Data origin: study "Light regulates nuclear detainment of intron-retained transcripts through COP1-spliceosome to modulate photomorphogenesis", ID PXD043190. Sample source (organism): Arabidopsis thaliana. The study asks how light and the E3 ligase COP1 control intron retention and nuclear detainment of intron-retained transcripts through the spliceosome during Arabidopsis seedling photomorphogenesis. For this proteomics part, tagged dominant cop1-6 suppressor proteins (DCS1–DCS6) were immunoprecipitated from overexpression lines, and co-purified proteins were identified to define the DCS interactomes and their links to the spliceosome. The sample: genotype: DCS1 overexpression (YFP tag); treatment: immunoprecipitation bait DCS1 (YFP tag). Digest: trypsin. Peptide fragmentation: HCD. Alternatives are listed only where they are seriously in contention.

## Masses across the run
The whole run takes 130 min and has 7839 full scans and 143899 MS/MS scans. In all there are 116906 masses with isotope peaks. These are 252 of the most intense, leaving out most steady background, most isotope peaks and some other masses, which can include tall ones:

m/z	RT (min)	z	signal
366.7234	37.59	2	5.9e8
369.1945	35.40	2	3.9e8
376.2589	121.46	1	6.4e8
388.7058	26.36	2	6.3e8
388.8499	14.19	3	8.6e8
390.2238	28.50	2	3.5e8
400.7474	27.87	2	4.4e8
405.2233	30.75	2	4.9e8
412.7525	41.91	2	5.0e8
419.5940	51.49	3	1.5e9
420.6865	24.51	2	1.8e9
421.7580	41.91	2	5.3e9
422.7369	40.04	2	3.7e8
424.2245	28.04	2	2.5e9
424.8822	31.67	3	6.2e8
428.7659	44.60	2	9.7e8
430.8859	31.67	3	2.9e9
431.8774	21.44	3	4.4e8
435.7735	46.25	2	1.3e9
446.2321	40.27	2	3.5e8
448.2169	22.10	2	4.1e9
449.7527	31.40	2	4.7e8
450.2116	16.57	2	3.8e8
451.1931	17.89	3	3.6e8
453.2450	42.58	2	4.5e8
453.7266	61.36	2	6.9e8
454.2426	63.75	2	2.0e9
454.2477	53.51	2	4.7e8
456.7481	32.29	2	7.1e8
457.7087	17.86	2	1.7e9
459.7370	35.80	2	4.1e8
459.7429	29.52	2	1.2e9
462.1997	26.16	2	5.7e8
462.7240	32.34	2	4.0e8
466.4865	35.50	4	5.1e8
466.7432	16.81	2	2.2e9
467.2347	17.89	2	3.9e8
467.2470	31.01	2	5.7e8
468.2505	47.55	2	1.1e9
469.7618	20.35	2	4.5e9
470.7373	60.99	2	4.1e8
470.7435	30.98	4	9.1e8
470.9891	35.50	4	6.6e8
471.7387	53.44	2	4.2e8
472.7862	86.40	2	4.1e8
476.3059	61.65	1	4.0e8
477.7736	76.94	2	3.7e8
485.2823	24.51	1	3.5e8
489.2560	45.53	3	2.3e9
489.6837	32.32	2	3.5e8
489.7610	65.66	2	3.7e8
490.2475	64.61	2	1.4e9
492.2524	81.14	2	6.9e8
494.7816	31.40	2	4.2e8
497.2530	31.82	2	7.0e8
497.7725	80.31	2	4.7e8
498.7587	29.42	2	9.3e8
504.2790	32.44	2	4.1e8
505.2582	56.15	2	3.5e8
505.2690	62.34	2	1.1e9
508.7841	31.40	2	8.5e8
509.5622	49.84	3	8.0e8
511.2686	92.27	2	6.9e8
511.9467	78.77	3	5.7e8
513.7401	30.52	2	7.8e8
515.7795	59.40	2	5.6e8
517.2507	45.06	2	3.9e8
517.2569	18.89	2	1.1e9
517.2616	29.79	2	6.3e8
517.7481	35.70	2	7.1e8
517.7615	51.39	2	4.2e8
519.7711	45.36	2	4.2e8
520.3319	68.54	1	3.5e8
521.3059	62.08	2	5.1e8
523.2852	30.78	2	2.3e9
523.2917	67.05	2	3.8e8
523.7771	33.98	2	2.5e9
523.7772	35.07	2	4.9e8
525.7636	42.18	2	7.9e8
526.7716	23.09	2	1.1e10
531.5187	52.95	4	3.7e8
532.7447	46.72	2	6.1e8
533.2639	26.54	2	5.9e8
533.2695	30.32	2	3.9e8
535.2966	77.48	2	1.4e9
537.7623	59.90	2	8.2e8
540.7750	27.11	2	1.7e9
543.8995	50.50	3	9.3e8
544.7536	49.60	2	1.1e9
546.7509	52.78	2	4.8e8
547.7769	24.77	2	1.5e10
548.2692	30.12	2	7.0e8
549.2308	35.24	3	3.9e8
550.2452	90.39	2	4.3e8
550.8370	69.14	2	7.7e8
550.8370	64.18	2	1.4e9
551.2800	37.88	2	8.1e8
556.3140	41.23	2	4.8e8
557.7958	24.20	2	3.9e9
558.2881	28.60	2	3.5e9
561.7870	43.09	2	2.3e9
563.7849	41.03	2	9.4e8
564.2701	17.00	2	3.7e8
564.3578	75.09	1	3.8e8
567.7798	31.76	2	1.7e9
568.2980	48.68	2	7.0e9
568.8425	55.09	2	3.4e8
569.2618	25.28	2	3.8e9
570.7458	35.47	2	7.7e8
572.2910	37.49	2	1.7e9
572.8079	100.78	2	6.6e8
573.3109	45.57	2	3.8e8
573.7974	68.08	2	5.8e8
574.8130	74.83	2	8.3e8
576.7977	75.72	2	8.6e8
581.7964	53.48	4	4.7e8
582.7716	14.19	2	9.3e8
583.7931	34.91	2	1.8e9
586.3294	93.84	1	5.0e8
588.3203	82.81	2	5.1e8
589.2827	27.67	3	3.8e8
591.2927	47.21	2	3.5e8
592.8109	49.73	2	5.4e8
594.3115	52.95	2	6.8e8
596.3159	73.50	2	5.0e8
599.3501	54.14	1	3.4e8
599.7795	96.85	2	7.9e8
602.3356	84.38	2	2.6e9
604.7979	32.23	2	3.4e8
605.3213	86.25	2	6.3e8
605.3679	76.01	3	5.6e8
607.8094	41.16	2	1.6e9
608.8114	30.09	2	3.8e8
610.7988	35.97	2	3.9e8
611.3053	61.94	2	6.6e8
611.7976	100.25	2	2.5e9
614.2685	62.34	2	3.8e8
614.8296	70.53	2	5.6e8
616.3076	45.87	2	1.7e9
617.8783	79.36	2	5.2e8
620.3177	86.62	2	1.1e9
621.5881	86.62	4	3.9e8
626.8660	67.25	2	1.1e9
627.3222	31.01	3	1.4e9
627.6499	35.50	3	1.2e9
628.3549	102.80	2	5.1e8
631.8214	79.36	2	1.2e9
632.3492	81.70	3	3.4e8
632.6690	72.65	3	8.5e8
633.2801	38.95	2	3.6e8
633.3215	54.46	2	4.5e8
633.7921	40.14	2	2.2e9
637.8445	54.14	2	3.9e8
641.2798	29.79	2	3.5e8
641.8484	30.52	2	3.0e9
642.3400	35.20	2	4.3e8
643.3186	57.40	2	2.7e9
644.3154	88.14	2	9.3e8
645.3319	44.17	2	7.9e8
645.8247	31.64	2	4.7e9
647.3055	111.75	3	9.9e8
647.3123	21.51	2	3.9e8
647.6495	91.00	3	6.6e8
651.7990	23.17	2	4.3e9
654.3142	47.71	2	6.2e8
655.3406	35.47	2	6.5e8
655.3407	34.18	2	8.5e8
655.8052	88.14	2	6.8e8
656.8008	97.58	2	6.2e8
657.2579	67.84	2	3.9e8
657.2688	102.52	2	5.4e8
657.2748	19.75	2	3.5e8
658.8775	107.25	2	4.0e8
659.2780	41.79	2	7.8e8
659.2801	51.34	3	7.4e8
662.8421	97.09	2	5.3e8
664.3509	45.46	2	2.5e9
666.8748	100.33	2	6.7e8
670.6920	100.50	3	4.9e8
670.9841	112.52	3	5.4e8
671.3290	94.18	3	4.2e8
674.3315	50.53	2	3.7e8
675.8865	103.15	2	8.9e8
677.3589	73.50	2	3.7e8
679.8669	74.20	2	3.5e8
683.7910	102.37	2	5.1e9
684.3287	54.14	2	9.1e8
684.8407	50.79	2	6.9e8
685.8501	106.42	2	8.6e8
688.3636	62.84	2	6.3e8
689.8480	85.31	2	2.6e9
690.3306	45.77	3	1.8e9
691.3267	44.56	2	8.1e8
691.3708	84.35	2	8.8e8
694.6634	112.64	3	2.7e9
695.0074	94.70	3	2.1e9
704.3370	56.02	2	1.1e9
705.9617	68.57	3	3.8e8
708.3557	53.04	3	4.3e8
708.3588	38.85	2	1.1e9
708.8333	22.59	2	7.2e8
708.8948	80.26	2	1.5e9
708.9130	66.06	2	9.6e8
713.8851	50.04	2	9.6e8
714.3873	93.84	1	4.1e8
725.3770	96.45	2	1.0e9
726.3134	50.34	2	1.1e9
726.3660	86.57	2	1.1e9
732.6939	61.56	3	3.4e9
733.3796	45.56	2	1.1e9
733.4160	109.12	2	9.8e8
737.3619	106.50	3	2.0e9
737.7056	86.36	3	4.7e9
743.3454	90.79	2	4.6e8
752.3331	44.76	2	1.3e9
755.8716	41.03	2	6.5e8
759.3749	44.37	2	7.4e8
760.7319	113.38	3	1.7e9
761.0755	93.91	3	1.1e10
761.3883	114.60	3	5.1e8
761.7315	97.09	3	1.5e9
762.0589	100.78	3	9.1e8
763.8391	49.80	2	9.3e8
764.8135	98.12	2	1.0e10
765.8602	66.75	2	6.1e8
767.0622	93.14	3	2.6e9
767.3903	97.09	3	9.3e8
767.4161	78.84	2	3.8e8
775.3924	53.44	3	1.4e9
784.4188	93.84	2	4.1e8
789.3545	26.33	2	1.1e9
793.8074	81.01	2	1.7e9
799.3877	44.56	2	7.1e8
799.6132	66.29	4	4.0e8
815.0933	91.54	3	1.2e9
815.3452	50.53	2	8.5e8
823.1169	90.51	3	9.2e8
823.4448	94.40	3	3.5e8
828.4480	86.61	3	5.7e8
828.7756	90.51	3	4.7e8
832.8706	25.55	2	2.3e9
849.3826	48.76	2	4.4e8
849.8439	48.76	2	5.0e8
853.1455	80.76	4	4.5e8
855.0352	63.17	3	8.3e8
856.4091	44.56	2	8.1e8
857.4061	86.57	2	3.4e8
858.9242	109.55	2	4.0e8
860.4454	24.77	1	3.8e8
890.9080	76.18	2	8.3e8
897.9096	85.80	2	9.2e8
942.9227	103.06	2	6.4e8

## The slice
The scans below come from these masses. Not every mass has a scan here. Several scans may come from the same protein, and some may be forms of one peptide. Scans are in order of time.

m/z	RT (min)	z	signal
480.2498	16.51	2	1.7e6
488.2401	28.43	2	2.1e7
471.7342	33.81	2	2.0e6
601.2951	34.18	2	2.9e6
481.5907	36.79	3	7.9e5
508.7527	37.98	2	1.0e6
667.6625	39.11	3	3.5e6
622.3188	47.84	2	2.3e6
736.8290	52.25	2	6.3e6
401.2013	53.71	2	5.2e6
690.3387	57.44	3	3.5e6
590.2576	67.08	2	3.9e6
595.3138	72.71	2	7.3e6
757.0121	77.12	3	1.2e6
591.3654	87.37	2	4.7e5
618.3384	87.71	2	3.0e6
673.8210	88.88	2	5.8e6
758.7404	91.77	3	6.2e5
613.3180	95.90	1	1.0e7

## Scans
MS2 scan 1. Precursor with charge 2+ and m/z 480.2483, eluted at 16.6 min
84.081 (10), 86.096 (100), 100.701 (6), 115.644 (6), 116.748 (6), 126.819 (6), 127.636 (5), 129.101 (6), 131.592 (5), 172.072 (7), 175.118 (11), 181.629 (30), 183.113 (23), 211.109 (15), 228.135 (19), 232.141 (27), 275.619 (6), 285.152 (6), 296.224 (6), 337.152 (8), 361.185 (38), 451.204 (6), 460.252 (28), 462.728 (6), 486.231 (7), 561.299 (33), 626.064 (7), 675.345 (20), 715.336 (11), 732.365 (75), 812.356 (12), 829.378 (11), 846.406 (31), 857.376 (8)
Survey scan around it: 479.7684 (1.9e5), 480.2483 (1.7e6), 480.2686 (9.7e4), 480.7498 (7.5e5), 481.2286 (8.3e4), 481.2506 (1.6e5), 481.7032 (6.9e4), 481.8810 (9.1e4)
Match: LNGNTVEGR (confidence 99%)
From: Clustered mitochondria protein homolog (AT9943_LOCUS13402, A0A7G2EQQ3)
Fragment matches: 175.12: y1; 232.14: y2; 361.19: y3; 460.25: y4; 561.30: y5; 675.35: y6; 732.37: y7; 846.41: y8; 228.14: b2; 285.15: b3; 715.34: y7-NH3; 829.38: y8-NH3; 211.11: b2-NH3; 172.07: NG internal; 86.10: imm L/I

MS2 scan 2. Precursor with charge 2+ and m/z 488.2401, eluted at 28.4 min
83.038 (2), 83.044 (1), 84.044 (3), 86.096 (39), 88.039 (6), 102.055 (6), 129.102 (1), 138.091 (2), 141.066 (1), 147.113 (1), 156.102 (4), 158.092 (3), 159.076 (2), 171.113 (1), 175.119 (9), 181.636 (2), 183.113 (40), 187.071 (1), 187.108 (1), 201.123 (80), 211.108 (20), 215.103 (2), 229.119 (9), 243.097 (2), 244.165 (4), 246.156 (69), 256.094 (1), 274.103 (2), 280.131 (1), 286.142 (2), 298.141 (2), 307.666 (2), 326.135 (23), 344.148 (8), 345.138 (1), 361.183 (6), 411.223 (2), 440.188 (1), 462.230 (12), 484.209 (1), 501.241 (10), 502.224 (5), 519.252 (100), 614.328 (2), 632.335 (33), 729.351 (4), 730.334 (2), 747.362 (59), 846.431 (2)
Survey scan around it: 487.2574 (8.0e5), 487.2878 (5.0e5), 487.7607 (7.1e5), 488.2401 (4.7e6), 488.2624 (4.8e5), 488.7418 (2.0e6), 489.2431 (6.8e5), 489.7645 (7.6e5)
Match: EVDLGTDAR (confidence 99%)
From: 10 kDa chaperonin 2, chloroplastic (CPN10-2, O80504)
Fragment matches: 175.12: y1; 246.16: y2; 361.18: y3; 462.23: y4; 519.25: y5; 632.34: y6; 747.36: y7; 846.43: y8; 229.12: b2; 344.15: b3; 158.09: y1-NH3; 501.24: y5-H2O; 502.22: y5-NH3; 614.33: y6-H2O; 307.67: y6-H2O++; 729.35: y7-H2O; 211.11: b2-H2O; 326.14: b3-H2O; 102.06: a1; 201.12: a2; 141.07: GT-H2O internal; 159.08: GT internal; 171.11: LG internal; 187.07: DA internal; 187.11: VD-CO internal; 215.10: VD internal; 256.09: GTD-H2O internal; 274.10: GTD internal; 286.14: DLG internal; 345.14: GTDA internal; 84.04: imm E-H2O; 86.10: imm L/I; 88.04: imm D

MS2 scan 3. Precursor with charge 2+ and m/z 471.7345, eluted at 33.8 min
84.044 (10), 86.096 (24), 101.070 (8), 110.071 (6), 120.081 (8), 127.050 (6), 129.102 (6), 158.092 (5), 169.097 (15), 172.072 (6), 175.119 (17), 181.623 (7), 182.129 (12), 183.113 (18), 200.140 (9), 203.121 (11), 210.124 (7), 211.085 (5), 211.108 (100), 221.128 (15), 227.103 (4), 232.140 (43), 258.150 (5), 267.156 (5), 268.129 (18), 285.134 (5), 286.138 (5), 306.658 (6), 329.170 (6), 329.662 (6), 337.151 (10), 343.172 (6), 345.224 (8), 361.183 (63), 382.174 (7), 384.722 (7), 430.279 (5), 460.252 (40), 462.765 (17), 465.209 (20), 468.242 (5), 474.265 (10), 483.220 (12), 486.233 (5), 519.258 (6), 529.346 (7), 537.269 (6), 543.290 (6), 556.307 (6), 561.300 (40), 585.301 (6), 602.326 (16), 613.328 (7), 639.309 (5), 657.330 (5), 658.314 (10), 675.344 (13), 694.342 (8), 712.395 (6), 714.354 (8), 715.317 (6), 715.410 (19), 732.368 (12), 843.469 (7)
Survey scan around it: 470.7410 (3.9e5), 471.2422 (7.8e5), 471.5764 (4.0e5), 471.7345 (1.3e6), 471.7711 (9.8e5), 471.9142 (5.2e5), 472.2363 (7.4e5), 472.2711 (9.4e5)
Against scan 1, the neutral mass is about 17.03 Da lighter. The peaks in common include scan 1's y1, y2, y3, y4, y5, y6 and y7. Moved by the same mass: scan 1's b2 to 211.11, b3 to 268.13.
Match: LN[-17.0265]GNTVEGR (confidence 75%)
From: Clustered mitochondria protein homolog (AT9943_LOCUS13402, A0A7G2EQQ3), if the peptide is right
Fragment matches: 175.12: y1; 232.14: y2; 361.18: y3; 460.25: y4; 561.30: y5; 675.34: y6; 732.37: y7; 211.11: b2; 268.13: b3; 382.17: b4; 483.22: b5; 158.09: y1-NH3; 343.17: y3-H2O; 543.29: y5-H2O; 657.33: y6-H2O; 658.31: y6-NH3; 329.17: y6-H2O++; 329.66: y6-NH3++; 714.35: y7-H2O; 465.21: b5-H2O; 183.11: a2; 172.07: GN internal; 286.14: VEG internal; 84.04: imm E-H2O; 86.10: imm L/I

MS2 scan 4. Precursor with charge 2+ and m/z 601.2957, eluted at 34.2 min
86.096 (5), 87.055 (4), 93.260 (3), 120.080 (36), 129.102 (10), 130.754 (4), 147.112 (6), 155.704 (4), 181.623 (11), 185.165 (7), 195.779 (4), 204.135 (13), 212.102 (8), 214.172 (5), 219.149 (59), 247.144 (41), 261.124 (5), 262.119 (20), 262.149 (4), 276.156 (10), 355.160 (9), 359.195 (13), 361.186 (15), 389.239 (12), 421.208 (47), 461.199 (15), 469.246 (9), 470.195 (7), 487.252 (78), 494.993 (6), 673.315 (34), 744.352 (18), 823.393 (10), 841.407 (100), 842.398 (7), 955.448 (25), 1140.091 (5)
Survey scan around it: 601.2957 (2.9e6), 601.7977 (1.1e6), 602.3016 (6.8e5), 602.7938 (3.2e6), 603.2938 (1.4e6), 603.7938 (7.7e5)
Match: VFNPAGEPGEGK (confidence 99%)
From: Peptide deformylase 1B, chloroplastic/mitochondrial (PDF1B, Q9FUZ2)
Fragment matches: 147.11: y1; 204.14: y2; 487.25: y5; 673.32: y7; 744.35: y8; 841.41: y9; 421.21: y9++; 955.45: y10; 247.14: b2; 361.19: b3; 129.10: y1-H2O; 823.39: y9-H2O; 219.15: a2; 212.10: NP internal; 262.12: FN internal; 355.16: PAGE internal; 87.06: imm N; 120.08: imm F

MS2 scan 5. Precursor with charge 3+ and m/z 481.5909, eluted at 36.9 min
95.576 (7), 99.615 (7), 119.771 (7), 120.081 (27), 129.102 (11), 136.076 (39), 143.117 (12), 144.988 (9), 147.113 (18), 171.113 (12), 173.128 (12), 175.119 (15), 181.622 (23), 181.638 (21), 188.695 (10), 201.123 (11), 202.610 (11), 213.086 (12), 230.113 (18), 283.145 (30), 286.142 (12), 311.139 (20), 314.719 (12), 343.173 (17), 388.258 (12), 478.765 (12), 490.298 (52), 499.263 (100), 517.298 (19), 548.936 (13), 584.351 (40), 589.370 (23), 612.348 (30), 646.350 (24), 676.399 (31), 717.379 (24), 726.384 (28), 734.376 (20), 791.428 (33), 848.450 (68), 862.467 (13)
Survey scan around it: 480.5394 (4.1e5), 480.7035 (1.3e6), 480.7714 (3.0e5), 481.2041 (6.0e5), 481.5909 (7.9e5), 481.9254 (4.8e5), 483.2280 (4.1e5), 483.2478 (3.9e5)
Match: RGEVGLNAEEIQK (confidence 99%)
From: AT4g02720/T10P11_1 (MAS2, Q8S9I4)
Fragment matches: 147.11: y1; 388.26: y3; 517.30: y4; 717.38: y6; 343.17: b3; 499.26: b5; 612.35: b6; 726.38: b7; 129.10: y1-H2O; 584.35: a6; 286.14: GEV internal

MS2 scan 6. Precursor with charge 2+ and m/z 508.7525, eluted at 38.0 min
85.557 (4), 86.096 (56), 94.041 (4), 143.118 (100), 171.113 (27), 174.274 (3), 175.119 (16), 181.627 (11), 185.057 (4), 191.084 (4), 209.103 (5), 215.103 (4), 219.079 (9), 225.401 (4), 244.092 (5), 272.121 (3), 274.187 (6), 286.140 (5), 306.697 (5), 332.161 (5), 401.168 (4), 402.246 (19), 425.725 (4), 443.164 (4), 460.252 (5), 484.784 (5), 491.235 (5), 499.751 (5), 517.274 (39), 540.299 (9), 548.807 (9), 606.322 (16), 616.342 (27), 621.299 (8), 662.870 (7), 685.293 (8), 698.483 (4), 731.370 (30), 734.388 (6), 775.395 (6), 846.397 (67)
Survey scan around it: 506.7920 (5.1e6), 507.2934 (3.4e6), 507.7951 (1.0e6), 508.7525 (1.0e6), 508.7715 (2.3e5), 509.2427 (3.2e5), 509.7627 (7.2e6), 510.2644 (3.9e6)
Match: GLDDVDQVR (confidence 99%)
From: 16S rRNA processing protein RimM family (C24_LOCUS24707, A0A5S9YCN4)
Fragment matches: 175.12: y1; 274.19: y2; 402.25: y3; 517.27: y4; 616.34: y5; 731.37: y6; 846.40: y7; 171.11: b2; 286.14: b3; 401.17: b4; 143.12: a2; 499.75: parent-H2O++; 215.10: DV internal; 244.09: DQ internal; 86.10: imm L/I

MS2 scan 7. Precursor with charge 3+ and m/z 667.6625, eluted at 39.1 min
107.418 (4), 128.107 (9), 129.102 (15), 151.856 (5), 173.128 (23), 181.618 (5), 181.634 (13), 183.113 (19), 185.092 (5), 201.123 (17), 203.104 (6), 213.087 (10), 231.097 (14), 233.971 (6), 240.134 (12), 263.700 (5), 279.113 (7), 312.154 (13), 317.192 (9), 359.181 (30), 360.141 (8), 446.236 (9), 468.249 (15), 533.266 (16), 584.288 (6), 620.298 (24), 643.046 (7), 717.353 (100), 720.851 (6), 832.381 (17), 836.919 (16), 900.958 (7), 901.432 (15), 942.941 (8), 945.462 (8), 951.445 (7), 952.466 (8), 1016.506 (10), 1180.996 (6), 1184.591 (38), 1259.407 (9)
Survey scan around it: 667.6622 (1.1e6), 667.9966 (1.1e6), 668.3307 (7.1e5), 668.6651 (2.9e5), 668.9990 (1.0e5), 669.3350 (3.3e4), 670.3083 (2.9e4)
Match: VTETEEKPAALDPSSEAAR (confidence 99%)
From: Clustered mitochondria protein homolog (AT9943_LOCUS13402, A0A7G2EQQ3)
Fragment matches: 317.19: y3; 446.24: y4; 533.27: y5; 620.30: y6; 717.35: y7; 359.18: y7++; 832.38: y8; 945.46: y9; 1016.51: y10; 1184.59: y12; 201.12: b2; 584.29: y12-NH3++; 942.94: y18-NH3++; 183.11: b2-H2O; 312.15: b3-H2O; 173.13: a2; 185.09: PS internal; 203.10: TE-CO internal; 213.09: DP internal; 231.10: TE internal; 240.13: PAA internal; 360.14: ETE internal; 468.25: PAALD internal

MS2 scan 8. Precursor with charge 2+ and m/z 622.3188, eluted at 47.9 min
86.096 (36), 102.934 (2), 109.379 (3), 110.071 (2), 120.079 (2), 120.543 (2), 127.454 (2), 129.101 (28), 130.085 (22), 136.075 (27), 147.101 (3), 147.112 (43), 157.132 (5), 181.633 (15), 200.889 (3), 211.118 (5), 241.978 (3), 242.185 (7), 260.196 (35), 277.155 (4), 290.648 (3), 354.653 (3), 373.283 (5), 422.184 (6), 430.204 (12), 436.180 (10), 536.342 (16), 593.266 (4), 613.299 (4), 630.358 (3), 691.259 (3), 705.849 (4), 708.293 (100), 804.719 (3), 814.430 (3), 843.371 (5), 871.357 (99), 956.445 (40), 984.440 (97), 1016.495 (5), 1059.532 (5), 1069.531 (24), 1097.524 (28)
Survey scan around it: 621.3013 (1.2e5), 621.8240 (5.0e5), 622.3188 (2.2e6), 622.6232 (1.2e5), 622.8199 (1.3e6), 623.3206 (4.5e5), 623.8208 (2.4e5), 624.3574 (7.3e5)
Match: ARSDYDYLIK (confidence 99%)
From: Ras-related protein RABE1d (RABE1D, Q9LZD4) (or a close relative)
Fragment matches: 147.11: y1; 260.20: y2; 373.28: y3; 536.34: y4; 814.43: y6; 1016.50: y8; 430.20: b4; 593.27: b5; 708.29: b6; 354.65: b6++; 871.36: b7; 436.18: b7++; 984.44: b8; 1097.52: b9; 129.10: y1-H2O; 130.09: y1-NH3; 242.19: y2-H2O; 211.12: b2-NH3; 691.26: b6-NH3; 956.45: a8; 1069.53: a9; 277.16: YL internal; 86.10: imm L/I; 136.08: imm Y

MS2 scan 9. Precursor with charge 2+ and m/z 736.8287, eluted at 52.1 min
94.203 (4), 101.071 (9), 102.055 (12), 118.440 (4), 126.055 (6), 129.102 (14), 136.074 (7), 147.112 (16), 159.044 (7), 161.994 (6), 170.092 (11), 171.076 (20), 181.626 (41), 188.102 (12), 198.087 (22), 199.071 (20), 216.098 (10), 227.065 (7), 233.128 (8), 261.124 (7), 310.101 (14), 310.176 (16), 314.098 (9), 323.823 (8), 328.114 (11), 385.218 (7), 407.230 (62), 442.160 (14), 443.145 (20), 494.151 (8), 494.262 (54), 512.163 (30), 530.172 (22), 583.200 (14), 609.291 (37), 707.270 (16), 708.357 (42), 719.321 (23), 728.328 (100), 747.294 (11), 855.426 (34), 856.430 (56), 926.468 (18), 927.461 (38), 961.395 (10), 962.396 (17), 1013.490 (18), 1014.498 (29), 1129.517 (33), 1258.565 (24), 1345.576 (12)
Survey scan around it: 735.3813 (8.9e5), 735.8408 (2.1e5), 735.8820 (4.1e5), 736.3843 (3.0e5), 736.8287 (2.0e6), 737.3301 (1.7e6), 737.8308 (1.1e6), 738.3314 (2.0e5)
Match: QSEDSAFVDSPYK (confidence 99%)
From: Clustered mitochondria protein homolog (AT9943_LOCUS13402, A0A7G2EQQ3)
Fragment matches: 147.11: y1; 310.18: y2; 407.23: y3; 494.26: y4; 609.29: y5; 708.36: y6; 855.43: y7; 926.47: y8; 1013.49: y9; 216.10: b2; 129.10: y1-H2O; 198.09: b2-H2O; 199.07: b2-NH3; 328.11: b3-NH3; 442.16: b4-H2O; 443.15: b4-NH3; 530.17: b5-NH3; 747.29: b7-H2O; 961.40: b9-H2O; 101.07: a1; 188.10: a2; 233.13: PY-CO internal; 261.12: PY internal; 102.06: imm E; 136.07: imm Y

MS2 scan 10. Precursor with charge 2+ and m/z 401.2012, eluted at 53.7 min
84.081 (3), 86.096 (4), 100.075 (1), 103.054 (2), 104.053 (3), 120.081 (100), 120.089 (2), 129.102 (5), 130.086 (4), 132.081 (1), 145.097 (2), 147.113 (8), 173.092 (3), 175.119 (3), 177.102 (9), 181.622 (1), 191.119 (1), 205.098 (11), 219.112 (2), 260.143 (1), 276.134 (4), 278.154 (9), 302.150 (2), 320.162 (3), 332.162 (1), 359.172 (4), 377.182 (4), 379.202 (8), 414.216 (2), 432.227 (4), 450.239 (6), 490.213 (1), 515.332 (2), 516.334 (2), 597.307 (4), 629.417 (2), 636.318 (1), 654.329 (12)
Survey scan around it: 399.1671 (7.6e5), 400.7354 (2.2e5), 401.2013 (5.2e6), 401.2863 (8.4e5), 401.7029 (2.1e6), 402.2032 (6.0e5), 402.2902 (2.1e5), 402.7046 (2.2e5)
Match: FGFATMK (confidence 99%)
From: Clustered mitochondria protein homolog (AT9943_LOCUS13402, A0A7G2EQQ3)
Fragment matches: 147.11: y1; 278.15: y2; 379.20: y3; 450.24: y4; 597.31: y5; 654.33: y6; 205.10: b2; 129.10: y1-H2O; 130.09: y1-NH3; 260.14: y2-H2O; 432.23: y4-H2O; 636.32: y6-H2O; 177.10: a2; 145.10: AT-CO internal; 173.09: AT internal; 191.12: FA-CO internal; 219.11: FA internal; 276.13: GFA internal; 302.15: FAT-H2O internal; 320.16: FAT internal; 377.18: GFAT internal; 84.08: imm K-NH3; 104.05: imm M; 120.08: imm F

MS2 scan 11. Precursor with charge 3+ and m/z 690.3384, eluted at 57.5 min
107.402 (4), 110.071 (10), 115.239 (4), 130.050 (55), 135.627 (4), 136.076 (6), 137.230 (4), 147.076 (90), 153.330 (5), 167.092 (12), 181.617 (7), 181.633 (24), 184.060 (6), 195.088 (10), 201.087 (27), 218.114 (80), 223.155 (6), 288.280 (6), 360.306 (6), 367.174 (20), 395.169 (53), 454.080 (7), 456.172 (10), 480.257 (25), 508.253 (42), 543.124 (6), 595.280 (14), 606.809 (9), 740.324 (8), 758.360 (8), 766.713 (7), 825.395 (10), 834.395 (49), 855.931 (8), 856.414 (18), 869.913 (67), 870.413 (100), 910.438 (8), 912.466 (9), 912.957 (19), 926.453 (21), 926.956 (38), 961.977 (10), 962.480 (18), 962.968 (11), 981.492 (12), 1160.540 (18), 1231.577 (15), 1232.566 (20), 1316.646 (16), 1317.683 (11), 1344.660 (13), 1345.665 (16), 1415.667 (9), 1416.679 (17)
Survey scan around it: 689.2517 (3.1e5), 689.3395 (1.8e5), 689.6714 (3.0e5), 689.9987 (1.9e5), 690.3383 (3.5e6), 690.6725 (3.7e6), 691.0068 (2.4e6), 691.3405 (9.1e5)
Match: AEGHISYGGALRPGEGDAIAQ (confidence 99%)
From: AT4g02720/T10P11_1 (MAS2, Q8S9I4)
Fragment matches: 147.08: y1; 218.11: y2; 201.09: b2; 395.17: b4; 508.25: b5; 595.28: b6; 606.81: b12++; 834.40: b17++; 869.91: b18++; 926.45: b19++; 961.98: b20++; 130.05: y1-NH3; 825.40: b17-H2O++; 367.17: a4; 480.26: a5; 167.09: GH-CO internal; 195.09: GH internal; 456.17: PGEGD internal; 110.07: imm H; 136.08: imm Y; 870.41: b18++ isotope; 926.96: b19++ isotope; 962.48: b20++ isotope

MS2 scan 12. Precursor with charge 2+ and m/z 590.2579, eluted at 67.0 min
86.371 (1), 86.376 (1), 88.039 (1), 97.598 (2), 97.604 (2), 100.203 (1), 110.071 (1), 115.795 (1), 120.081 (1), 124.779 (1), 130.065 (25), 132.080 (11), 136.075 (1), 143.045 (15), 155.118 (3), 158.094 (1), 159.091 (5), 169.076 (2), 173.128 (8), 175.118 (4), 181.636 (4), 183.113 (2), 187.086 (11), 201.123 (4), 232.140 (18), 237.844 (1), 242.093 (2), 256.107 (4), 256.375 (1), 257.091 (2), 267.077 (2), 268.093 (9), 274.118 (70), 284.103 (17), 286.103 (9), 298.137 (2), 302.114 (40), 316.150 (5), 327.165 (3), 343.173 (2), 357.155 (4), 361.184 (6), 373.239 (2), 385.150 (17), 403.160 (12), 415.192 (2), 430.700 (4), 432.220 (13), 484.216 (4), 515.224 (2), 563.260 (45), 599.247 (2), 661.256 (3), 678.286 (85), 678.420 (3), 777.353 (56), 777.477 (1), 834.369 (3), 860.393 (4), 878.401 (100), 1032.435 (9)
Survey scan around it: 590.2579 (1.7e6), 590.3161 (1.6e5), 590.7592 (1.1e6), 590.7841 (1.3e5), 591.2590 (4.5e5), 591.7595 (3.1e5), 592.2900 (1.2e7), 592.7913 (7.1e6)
Match: DWTVDMAEGR (confidence 99%)
From: Uroporphyrinogen decarboxylase 2, chloroplastic (HEME2, O22886)
Fragment matches: 175.12: y1; 232.14: y2; 361.18: y3; 432.22: y4; 563.26: y5; 678.29: y6; 777.35: y7; 878.40: y8; 302.11: b2; 403.16: b3; 158.09: y1-NH3; 343.17: y3-H2O; 415.19: y4-NH3; 661.26: y6-NH3; 860.39: y8-H2O; 430.70: y8-H2O++; 284.10: b2-H2O; 385.15: b3-H2O; 484.22: b4-H2O; 599.25: b5-H2O; 88.04: a1; 274.12: a2; 173.13: TV-CO internal; 183.11: TV-H2O internal; 201.12: TV internal; 298.14: TVD-H2O internal; 316.15: TVD internal; 159.09: imm W

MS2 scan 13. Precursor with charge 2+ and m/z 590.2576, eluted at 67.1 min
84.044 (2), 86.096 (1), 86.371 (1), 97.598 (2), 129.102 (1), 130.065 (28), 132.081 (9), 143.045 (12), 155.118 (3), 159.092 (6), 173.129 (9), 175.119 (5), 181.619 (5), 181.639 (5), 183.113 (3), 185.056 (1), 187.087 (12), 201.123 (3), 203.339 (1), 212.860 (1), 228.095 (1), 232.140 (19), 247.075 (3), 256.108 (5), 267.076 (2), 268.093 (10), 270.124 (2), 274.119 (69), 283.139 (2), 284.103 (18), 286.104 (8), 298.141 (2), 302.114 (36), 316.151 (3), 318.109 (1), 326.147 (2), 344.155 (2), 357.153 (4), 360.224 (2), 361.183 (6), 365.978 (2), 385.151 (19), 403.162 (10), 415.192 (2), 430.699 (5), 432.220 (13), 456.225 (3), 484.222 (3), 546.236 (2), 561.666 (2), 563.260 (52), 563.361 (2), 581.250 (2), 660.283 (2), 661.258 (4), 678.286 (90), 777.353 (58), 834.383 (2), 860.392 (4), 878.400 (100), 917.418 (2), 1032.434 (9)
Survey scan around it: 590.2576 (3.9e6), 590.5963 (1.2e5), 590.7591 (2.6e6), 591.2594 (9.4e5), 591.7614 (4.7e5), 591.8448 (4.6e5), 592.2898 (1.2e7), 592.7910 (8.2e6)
The same precursor as scan 12 and at about the same time. Shared peaks include scan 12's y1, y2, y3, y4, y5, y6, y7 and y8.
Match: DWTVDMAEGR (confidence 99%)
From: Uroporphyrinogen decarboxylase 2, chloroplastic (HEME2, O22886)
Fragment matches: 175.12: y1; 232.14: y2; 361.18: y3; 432.22: y4; 563.26: y5; 678.29: y6; 777.35: y7; 878.40: y8; 302.11: b2; 403.16: b3; 344.16: y3-NH3; 415.19: y4-NH3; 546.24: y5-NH3; 660.28: y6-H2O; 661.26: y6-NH3; 860.39: y8-H2O; 430.70: y8-H2O++; 284.10: b2-H2O; 385.15: b3-H2O; 484.22: b4-H2O; 274.12: a2; 581.25: parent-H2O++; 173.13: TV-CO internal; 183.11: TV-H2O internal; 201.12: TV internal; 247.08: DM internal; 298.14: TVD-H2O internal; 316.15: TVD internal; 318.11: DMA internal; 84.04: imm E-H2O; 159.09: imm W

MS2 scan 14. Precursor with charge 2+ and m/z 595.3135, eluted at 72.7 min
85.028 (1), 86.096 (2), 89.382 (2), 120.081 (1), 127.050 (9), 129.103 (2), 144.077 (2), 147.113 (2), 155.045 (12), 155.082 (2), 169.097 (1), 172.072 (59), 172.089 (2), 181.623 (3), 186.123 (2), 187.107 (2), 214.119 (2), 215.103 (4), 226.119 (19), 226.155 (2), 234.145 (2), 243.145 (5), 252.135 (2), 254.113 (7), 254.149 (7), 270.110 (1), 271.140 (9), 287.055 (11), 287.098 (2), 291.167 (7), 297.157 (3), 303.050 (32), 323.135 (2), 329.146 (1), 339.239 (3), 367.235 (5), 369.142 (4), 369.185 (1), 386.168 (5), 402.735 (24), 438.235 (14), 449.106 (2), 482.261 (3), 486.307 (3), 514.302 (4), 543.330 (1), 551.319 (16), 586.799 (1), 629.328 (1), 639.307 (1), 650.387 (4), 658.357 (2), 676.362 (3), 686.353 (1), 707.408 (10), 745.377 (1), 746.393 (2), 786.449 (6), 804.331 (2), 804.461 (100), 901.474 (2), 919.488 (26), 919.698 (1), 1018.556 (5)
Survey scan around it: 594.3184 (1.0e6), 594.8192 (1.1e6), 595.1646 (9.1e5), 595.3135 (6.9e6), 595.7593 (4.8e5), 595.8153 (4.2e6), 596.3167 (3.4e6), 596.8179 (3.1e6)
Match: GNVDPGVLFGSK (confidence 99%)
From: Uroporphyrinogen decarboxylase 2, chloroplastic (HEME2, O22886)
Fragment matches: 147.11: y1; 234.15: y2; 291.17: y3; 438.24: y4; 551.32: y5; 650.39: y6; 707.41: y7; 804.46: y8; 402.74: y8++; 919.49: y9; 1018.56: y10; 172.07: b2; 271.14: b3; 386.17: b4; 639.31: b7; 129.10: y1-H2O; 786.45: y8-H2O; 901.47: y9-H2O; 155.05: b2-NH3; 254.11: b3-NH3; 369.14: b4-NH3; 144.08: a2; 243.15: a3; 586.80: parent-NH3++; 155.08: PG internal; 186.12: NV-CO internal; 187.11: VD-CO internal; 214.12: NV internal; 215.10: VD internal; 254.15: PGV internal; 270.11: DPG internal; 329.15: NVD internal; 367.24: PGVL internal; 514.30: PGVLF internal; 86.10: imm L/I; 120.08: imm F

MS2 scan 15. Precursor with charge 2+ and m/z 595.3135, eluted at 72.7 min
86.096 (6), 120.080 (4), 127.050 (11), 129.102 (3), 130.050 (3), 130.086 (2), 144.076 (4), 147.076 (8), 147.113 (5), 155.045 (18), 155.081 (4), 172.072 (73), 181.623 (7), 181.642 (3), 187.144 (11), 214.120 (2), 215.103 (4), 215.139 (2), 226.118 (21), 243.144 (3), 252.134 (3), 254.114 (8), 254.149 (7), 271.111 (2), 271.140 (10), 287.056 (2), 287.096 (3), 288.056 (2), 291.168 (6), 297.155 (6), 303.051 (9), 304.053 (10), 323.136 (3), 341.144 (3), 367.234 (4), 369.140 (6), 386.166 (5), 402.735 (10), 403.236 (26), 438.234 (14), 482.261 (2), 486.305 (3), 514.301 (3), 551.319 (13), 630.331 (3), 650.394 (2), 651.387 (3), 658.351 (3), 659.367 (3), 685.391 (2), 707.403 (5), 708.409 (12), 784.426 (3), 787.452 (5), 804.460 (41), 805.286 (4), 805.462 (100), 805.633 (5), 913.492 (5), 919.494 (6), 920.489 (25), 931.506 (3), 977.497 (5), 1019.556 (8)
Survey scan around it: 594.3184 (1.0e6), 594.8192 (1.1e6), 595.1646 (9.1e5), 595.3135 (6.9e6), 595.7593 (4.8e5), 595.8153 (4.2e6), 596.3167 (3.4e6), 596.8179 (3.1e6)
The same precursor as scan 14 and at about the same time. Shared peaks include that scan's y3, y4, y5, y6, y7, y8, y8++ and y9.
Match: GNVDPGVLFGSK (confidence 99%)
From: Uroporphyrinogen decarboxylase 2, chloroplastic (HEME2, O22886)
Fragment matches: 147.11: y1; 291.17: y3; 438.23: y4; 551.32: y5; 650.39: y6; 707.40: y7; 804.46: y8; 402.74: y8++; 919.49: y9; 172.07: b2; 271.14: b3; 386.17: b4; 129.10: y1-H2O; 130.09: y1-NH3; 155.05: b2-NH3; 254.11: b3-NH3; 369.14: b4-NH3; 144.08: a2; 243.14: a3; 155.08: PG internal; 214.12: NV internal; 215.10: VD internal; 254.15: PGV internal; 367.23: PGVL internal; 514.30: PGVLF internal; 86.10: imm L/I; 120.08: imm F

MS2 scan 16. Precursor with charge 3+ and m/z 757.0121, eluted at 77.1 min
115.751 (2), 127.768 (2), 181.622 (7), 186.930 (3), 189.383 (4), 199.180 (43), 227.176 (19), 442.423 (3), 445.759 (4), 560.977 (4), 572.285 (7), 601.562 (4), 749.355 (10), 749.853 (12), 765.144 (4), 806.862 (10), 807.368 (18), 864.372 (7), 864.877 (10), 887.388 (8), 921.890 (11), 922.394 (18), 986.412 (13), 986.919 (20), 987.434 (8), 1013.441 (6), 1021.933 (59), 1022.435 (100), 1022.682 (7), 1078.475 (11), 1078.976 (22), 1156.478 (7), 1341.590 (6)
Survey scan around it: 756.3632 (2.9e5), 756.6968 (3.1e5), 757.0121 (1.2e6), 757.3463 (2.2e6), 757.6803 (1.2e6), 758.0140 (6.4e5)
Match: LLAEDDDRPELDEGEFYSR (confidence 99%)
From: 16S rRNA processing protein RimM family (C24_LOCUS24707, A0A5S9YCN4)
Fragment matches: 572.29: y4; 887.39: y7; 1341.59: y11; 749.36: y12++; 806.86: y13++; 864.37: y14++; 921.89: y15++; 986.41: y16++; 1021.93: y17++; 1078.48: y18++; 227.18: b2; 199.18: a2; 749.85: y12++ isotope; 807.37: y13++ isotope; 864.88: y14++ isotope; 922.39: y15++ isotope; 986.92: y16++ isotope; 1022.44: y17++ isotope; 1078.98: y18++ isotope

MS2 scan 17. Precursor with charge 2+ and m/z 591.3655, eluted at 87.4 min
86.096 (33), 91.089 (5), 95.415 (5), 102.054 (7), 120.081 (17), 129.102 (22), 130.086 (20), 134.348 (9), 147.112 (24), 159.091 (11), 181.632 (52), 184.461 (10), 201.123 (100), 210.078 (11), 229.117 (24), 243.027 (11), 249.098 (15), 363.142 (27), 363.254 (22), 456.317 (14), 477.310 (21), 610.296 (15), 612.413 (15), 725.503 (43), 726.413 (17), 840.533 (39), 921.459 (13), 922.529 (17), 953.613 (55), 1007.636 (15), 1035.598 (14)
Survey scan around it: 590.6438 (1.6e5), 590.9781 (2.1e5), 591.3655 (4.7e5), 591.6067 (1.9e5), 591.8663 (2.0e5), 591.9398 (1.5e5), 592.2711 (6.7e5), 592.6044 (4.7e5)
Match: DILDLRPVIK (confidence 99%)
From: Clustered mitochondria protein homolog (AT9943_LOCUS13402, A0A7G2EQQ3)
Fragment matches: 147.11: y1; 456.32: y4; 612.41: y5; 725.50: y6; 363.25: y6++; 840.53: y7; 953.61: y8; 477.31: y8++; 229.12: b2; 726.41: b6; 922.53: b8; 129.10: y1-H2O; 130.09: y1-NH3; 201.12: a2; 86.10: imm L/I

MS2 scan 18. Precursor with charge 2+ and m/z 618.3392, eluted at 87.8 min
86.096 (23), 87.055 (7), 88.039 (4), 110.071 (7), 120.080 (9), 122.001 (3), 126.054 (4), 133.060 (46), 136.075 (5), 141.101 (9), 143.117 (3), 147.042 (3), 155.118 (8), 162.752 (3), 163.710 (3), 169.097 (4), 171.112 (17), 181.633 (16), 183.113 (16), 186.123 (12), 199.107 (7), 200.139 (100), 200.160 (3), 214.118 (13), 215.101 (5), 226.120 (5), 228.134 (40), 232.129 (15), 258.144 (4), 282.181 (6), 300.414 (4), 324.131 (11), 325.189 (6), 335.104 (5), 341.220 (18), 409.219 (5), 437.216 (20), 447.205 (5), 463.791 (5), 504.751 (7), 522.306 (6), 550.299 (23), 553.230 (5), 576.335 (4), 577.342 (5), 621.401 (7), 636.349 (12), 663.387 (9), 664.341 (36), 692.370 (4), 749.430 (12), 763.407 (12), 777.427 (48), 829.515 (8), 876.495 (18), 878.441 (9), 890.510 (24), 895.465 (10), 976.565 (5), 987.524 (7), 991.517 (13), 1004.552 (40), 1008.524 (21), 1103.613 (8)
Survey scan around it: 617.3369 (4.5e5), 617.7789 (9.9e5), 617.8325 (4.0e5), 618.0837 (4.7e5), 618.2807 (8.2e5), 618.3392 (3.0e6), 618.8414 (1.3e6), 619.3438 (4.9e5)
Match: NLLADHILNVN (confidence 99%)
From: 16S rRNA processing protein RimM family (C24_LOCUS24707, A0A5S9YCN4)
Fragment matches: 133.06: y1; 232.13: y2; 895.47: y8; 228.13: b2; 341.22: b3; 664.34: b6; 777.43: b7; 890.51: b8; 1004.55: b9; 1103.61: b10; 214.12: y2-H2O; 215.10: y2-NH3; 692.37: y6-NH3; 878.44: y8-NH3; 991.52: y9-NH3; 987.52: b9-NH3; 87.06: a1; 200.14: a2; 636.35: a6; 749.43: a7; 324.13: ADH internal; 437.22: LADH internal; 86.10: imm L/I; 88.04: imm D; 110.07: imm H

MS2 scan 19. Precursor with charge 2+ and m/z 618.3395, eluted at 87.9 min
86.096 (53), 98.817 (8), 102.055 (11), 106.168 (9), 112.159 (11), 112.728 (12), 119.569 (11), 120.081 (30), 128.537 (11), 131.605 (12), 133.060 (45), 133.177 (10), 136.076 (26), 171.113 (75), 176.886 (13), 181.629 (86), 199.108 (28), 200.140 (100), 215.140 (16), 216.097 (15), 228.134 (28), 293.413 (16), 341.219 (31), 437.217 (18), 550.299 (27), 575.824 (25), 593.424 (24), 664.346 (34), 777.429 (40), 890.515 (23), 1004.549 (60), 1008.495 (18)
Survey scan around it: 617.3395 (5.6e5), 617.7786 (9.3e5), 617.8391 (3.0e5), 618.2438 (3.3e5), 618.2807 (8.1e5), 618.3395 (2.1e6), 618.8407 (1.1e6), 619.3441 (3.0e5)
The same precursor as scan 18 and at about the same time. Recurring here: scan 18's b2, b3, b6, b7, b8, b9 and y1.
Match: NLLADHILNVN (confidence 99%)
From: 16S rRNA processing protein RimM family (C24_LOCUS24707, A0A5S9YCN4)
Fragment matches: 133.06: y1; 228.13: b2; 341.22: b3; 664.35: b6; 777.43: b7; 890.52: b8; 1004.55: b9; 200.14: a2; 437.22: LADH internal; 86.10: imm L/I

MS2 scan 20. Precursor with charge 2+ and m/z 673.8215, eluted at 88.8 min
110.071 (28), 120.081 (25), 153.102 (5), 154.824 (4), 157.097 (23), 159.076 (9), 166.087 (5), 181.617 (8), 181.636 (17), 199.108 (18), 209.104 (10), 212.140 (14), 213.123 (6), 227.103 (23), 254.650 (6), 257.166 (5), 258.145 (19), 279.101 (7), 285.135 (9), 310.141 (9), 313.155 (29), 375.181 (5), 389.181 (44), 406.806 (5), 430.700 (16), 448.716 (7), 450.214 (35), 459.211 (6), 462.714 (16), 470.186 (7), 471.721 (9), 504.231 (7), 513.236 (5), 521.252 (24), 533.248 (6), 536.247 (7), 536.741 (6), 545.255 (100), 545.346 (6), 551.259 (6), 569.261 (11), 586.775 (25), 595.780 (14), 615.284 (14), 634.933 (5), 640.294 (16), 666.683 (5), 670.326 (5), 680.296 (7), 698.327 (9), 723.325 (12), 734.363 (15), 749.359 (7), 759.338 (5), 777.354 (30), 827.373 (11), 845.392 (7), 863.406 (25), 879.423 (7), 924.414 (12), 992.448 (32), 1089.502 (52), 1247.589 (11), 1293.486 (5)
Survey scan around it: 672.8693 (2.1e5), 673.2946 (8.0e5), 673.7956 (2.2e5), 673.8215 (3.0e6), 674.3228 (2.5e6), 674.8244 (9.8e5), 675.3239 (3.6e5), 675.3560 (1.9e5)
Match: VGTPEENVAHFF (confidence 99%)
From: Uroporphyrinogen decarboxylase 2, chloroplastic (HEME2, O22886)
Fragment matches: 166.09: y1; 313.16: y2; 450.21: y3; 521.25: y4; 734.36: y6; 863.41: y7; 992.45: y8; 1089.50: y9; 545.26: y9++; 595.78: y10++; 157.10: b2; 258.15: b3; 845.39: y7-H2O; 536.25: y9-H2O++; 536.74: y9-NH3++; 586.78: y10-H2O++; 615.28: y11-H2O++; 879.42: b9-H2O; 159.08: GT internal; 199.11: TP internal; 209.10: AH internal; 227.10: PE internal; 285.14: HF internal; 470.19: PEEN internal; 569.26: PEENV internal; 640.29: PEENVA internal; 110.07: imm H; 120.08: imm F

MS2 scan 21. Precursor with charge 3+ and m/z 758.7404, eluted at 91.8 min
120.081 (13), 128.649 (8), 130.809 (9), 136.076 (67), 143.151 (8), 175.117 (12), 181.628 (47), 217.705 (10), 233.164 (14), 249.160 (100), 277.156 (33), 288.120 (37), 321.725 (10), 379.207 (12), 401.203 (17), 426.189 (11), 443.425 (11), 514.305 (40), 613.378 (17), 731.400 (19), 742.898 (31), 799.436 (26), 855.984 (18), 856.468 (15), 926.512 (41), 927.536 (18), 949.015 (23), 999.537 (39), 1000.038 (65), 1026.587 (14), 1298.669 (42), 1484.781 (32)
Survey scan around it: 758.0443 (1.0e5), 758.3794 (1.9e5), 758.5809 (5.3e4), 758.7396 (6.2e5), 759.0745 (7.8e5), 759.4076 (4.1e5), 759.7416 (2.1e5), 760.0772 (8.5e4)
Match: YLTGEIISVGSEVGQQVGPGKR (confidence 90%)
From: 10 kDa chaperonin 2, chloroplastic (CPN10-2, O80504)
Fragment matches: 175.12: y1; 514.31: y5; 613.38: y6; 926.51: y9; 1298.67: y13; 1484.78: y15; 742.90: y15++; 799.44: y16++; 855.98: y17++; 949.02: y19++; 999.54: y20++; 277.16: b2; 249.16: a2; 288.12: TGE internal; 401.20: LTGE internal; 136.08: imm Y; 1000.04: y20++ isotope

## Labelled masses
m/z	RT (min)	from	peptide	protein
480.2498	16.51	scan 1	LNGNTVEGR	Clustered mitochondria protein homolog (A0A7G2EQQ3)
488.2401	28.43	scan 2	EVDLGTDAR	CPN10-2
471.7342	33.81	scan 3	LN[-17.0265]GNTVEGR (uncertain)	Clustered mitochondria protein homolog (A0A7G2EQQ3), if the peptide is right
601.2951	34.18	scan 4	VFNPAGEPGEGK	PDF1B
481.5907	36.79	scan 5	RGEVGLNAEEIQK	MAS2
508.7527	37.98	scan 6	GLDDVDQVR	16S rRNA processing protein RimM family (A0A5S9YCN4)
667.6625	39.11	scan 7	VTETEEKPAALDPSSEAAR	Clustered mitochondria protein homolog (A0A7G2EQQ3)
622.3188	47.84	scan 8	ARSDYDYLIK	RABE1D (or a close relative)
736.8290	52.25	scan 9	QSEDSAFVDSPYK	Clustered mitochondria protein homolog (A0A7G2EQQ3)
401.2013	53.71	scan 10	FGFATMK	Clustered mitochondria protein homolog (A0A7G2EQQ3)
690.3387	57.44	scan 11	AEGHISYGGALRPGEGDAIAQ	MAS2
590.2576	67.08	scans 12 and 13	DWTVDMAEGR	HEME2
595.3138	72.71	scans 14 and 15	GNVDPGVLFGSK	HEME2
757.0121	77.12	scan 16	LLAEDDDRPELDEGEFYSR	16S rRNA processing protein RimM family (A0A5S9YCN4)
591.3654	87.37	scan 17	DILDLRPVIK	Clustered mitochondria protein homolog (A0A7G2EQQ3)
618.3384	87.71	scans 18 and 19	NLLADHILNVN	16S rRNA processing protein RimM family (A0A5S9YCN4)
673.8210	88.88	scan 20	VGTPEENVAHFF	HEME2
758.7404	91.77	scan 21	YLTGEIISVGSEVGQQVGPGKR	CPN10-2
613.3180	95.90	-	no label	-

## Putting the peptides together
- Scans 1, 7, 9, 10 and 17: 5 peptides of Clustered mitochondria protein homolog (AT9943_LOCUS13402, A0A7G2EQQ3). These scans cover residues 1029-1038, 1439-1457, 1500-1506, 1518-1526 and 1547-1559 of its 1634 residues. Scan 3 may belong here too.
- Scans 2 and 21: 2 peptides of 10 kDa chaperonin 2, chloroplastic (CPN10-2, O80504). These scans cover residues 86-107 and 117-125 of its 139 residues.
- Scans 5 and 11: 2 peptides of AT4g02720/T10P11_1 (MAS2, Q8S9I4). These scans cover residues 295-315 and 326-338 of its 422 residues.
- Scans 6, 16, 18 and 19: 3 peptides of 16S rRNA processing protein RimM family (C24_LOCUS24707, A0A5S9YCN4). These scans cover residues 150-158, 165-183 and 320-330 of its 695 residues.
- Scans 12, 13, 14, 15 and 20: 3 peptides of Uroporphyrinogen decarboxylase 2, chloroplastic (HEME2, O22886). These scans cover residues 315-324, 335-346 and 375-386 of its 394 residues.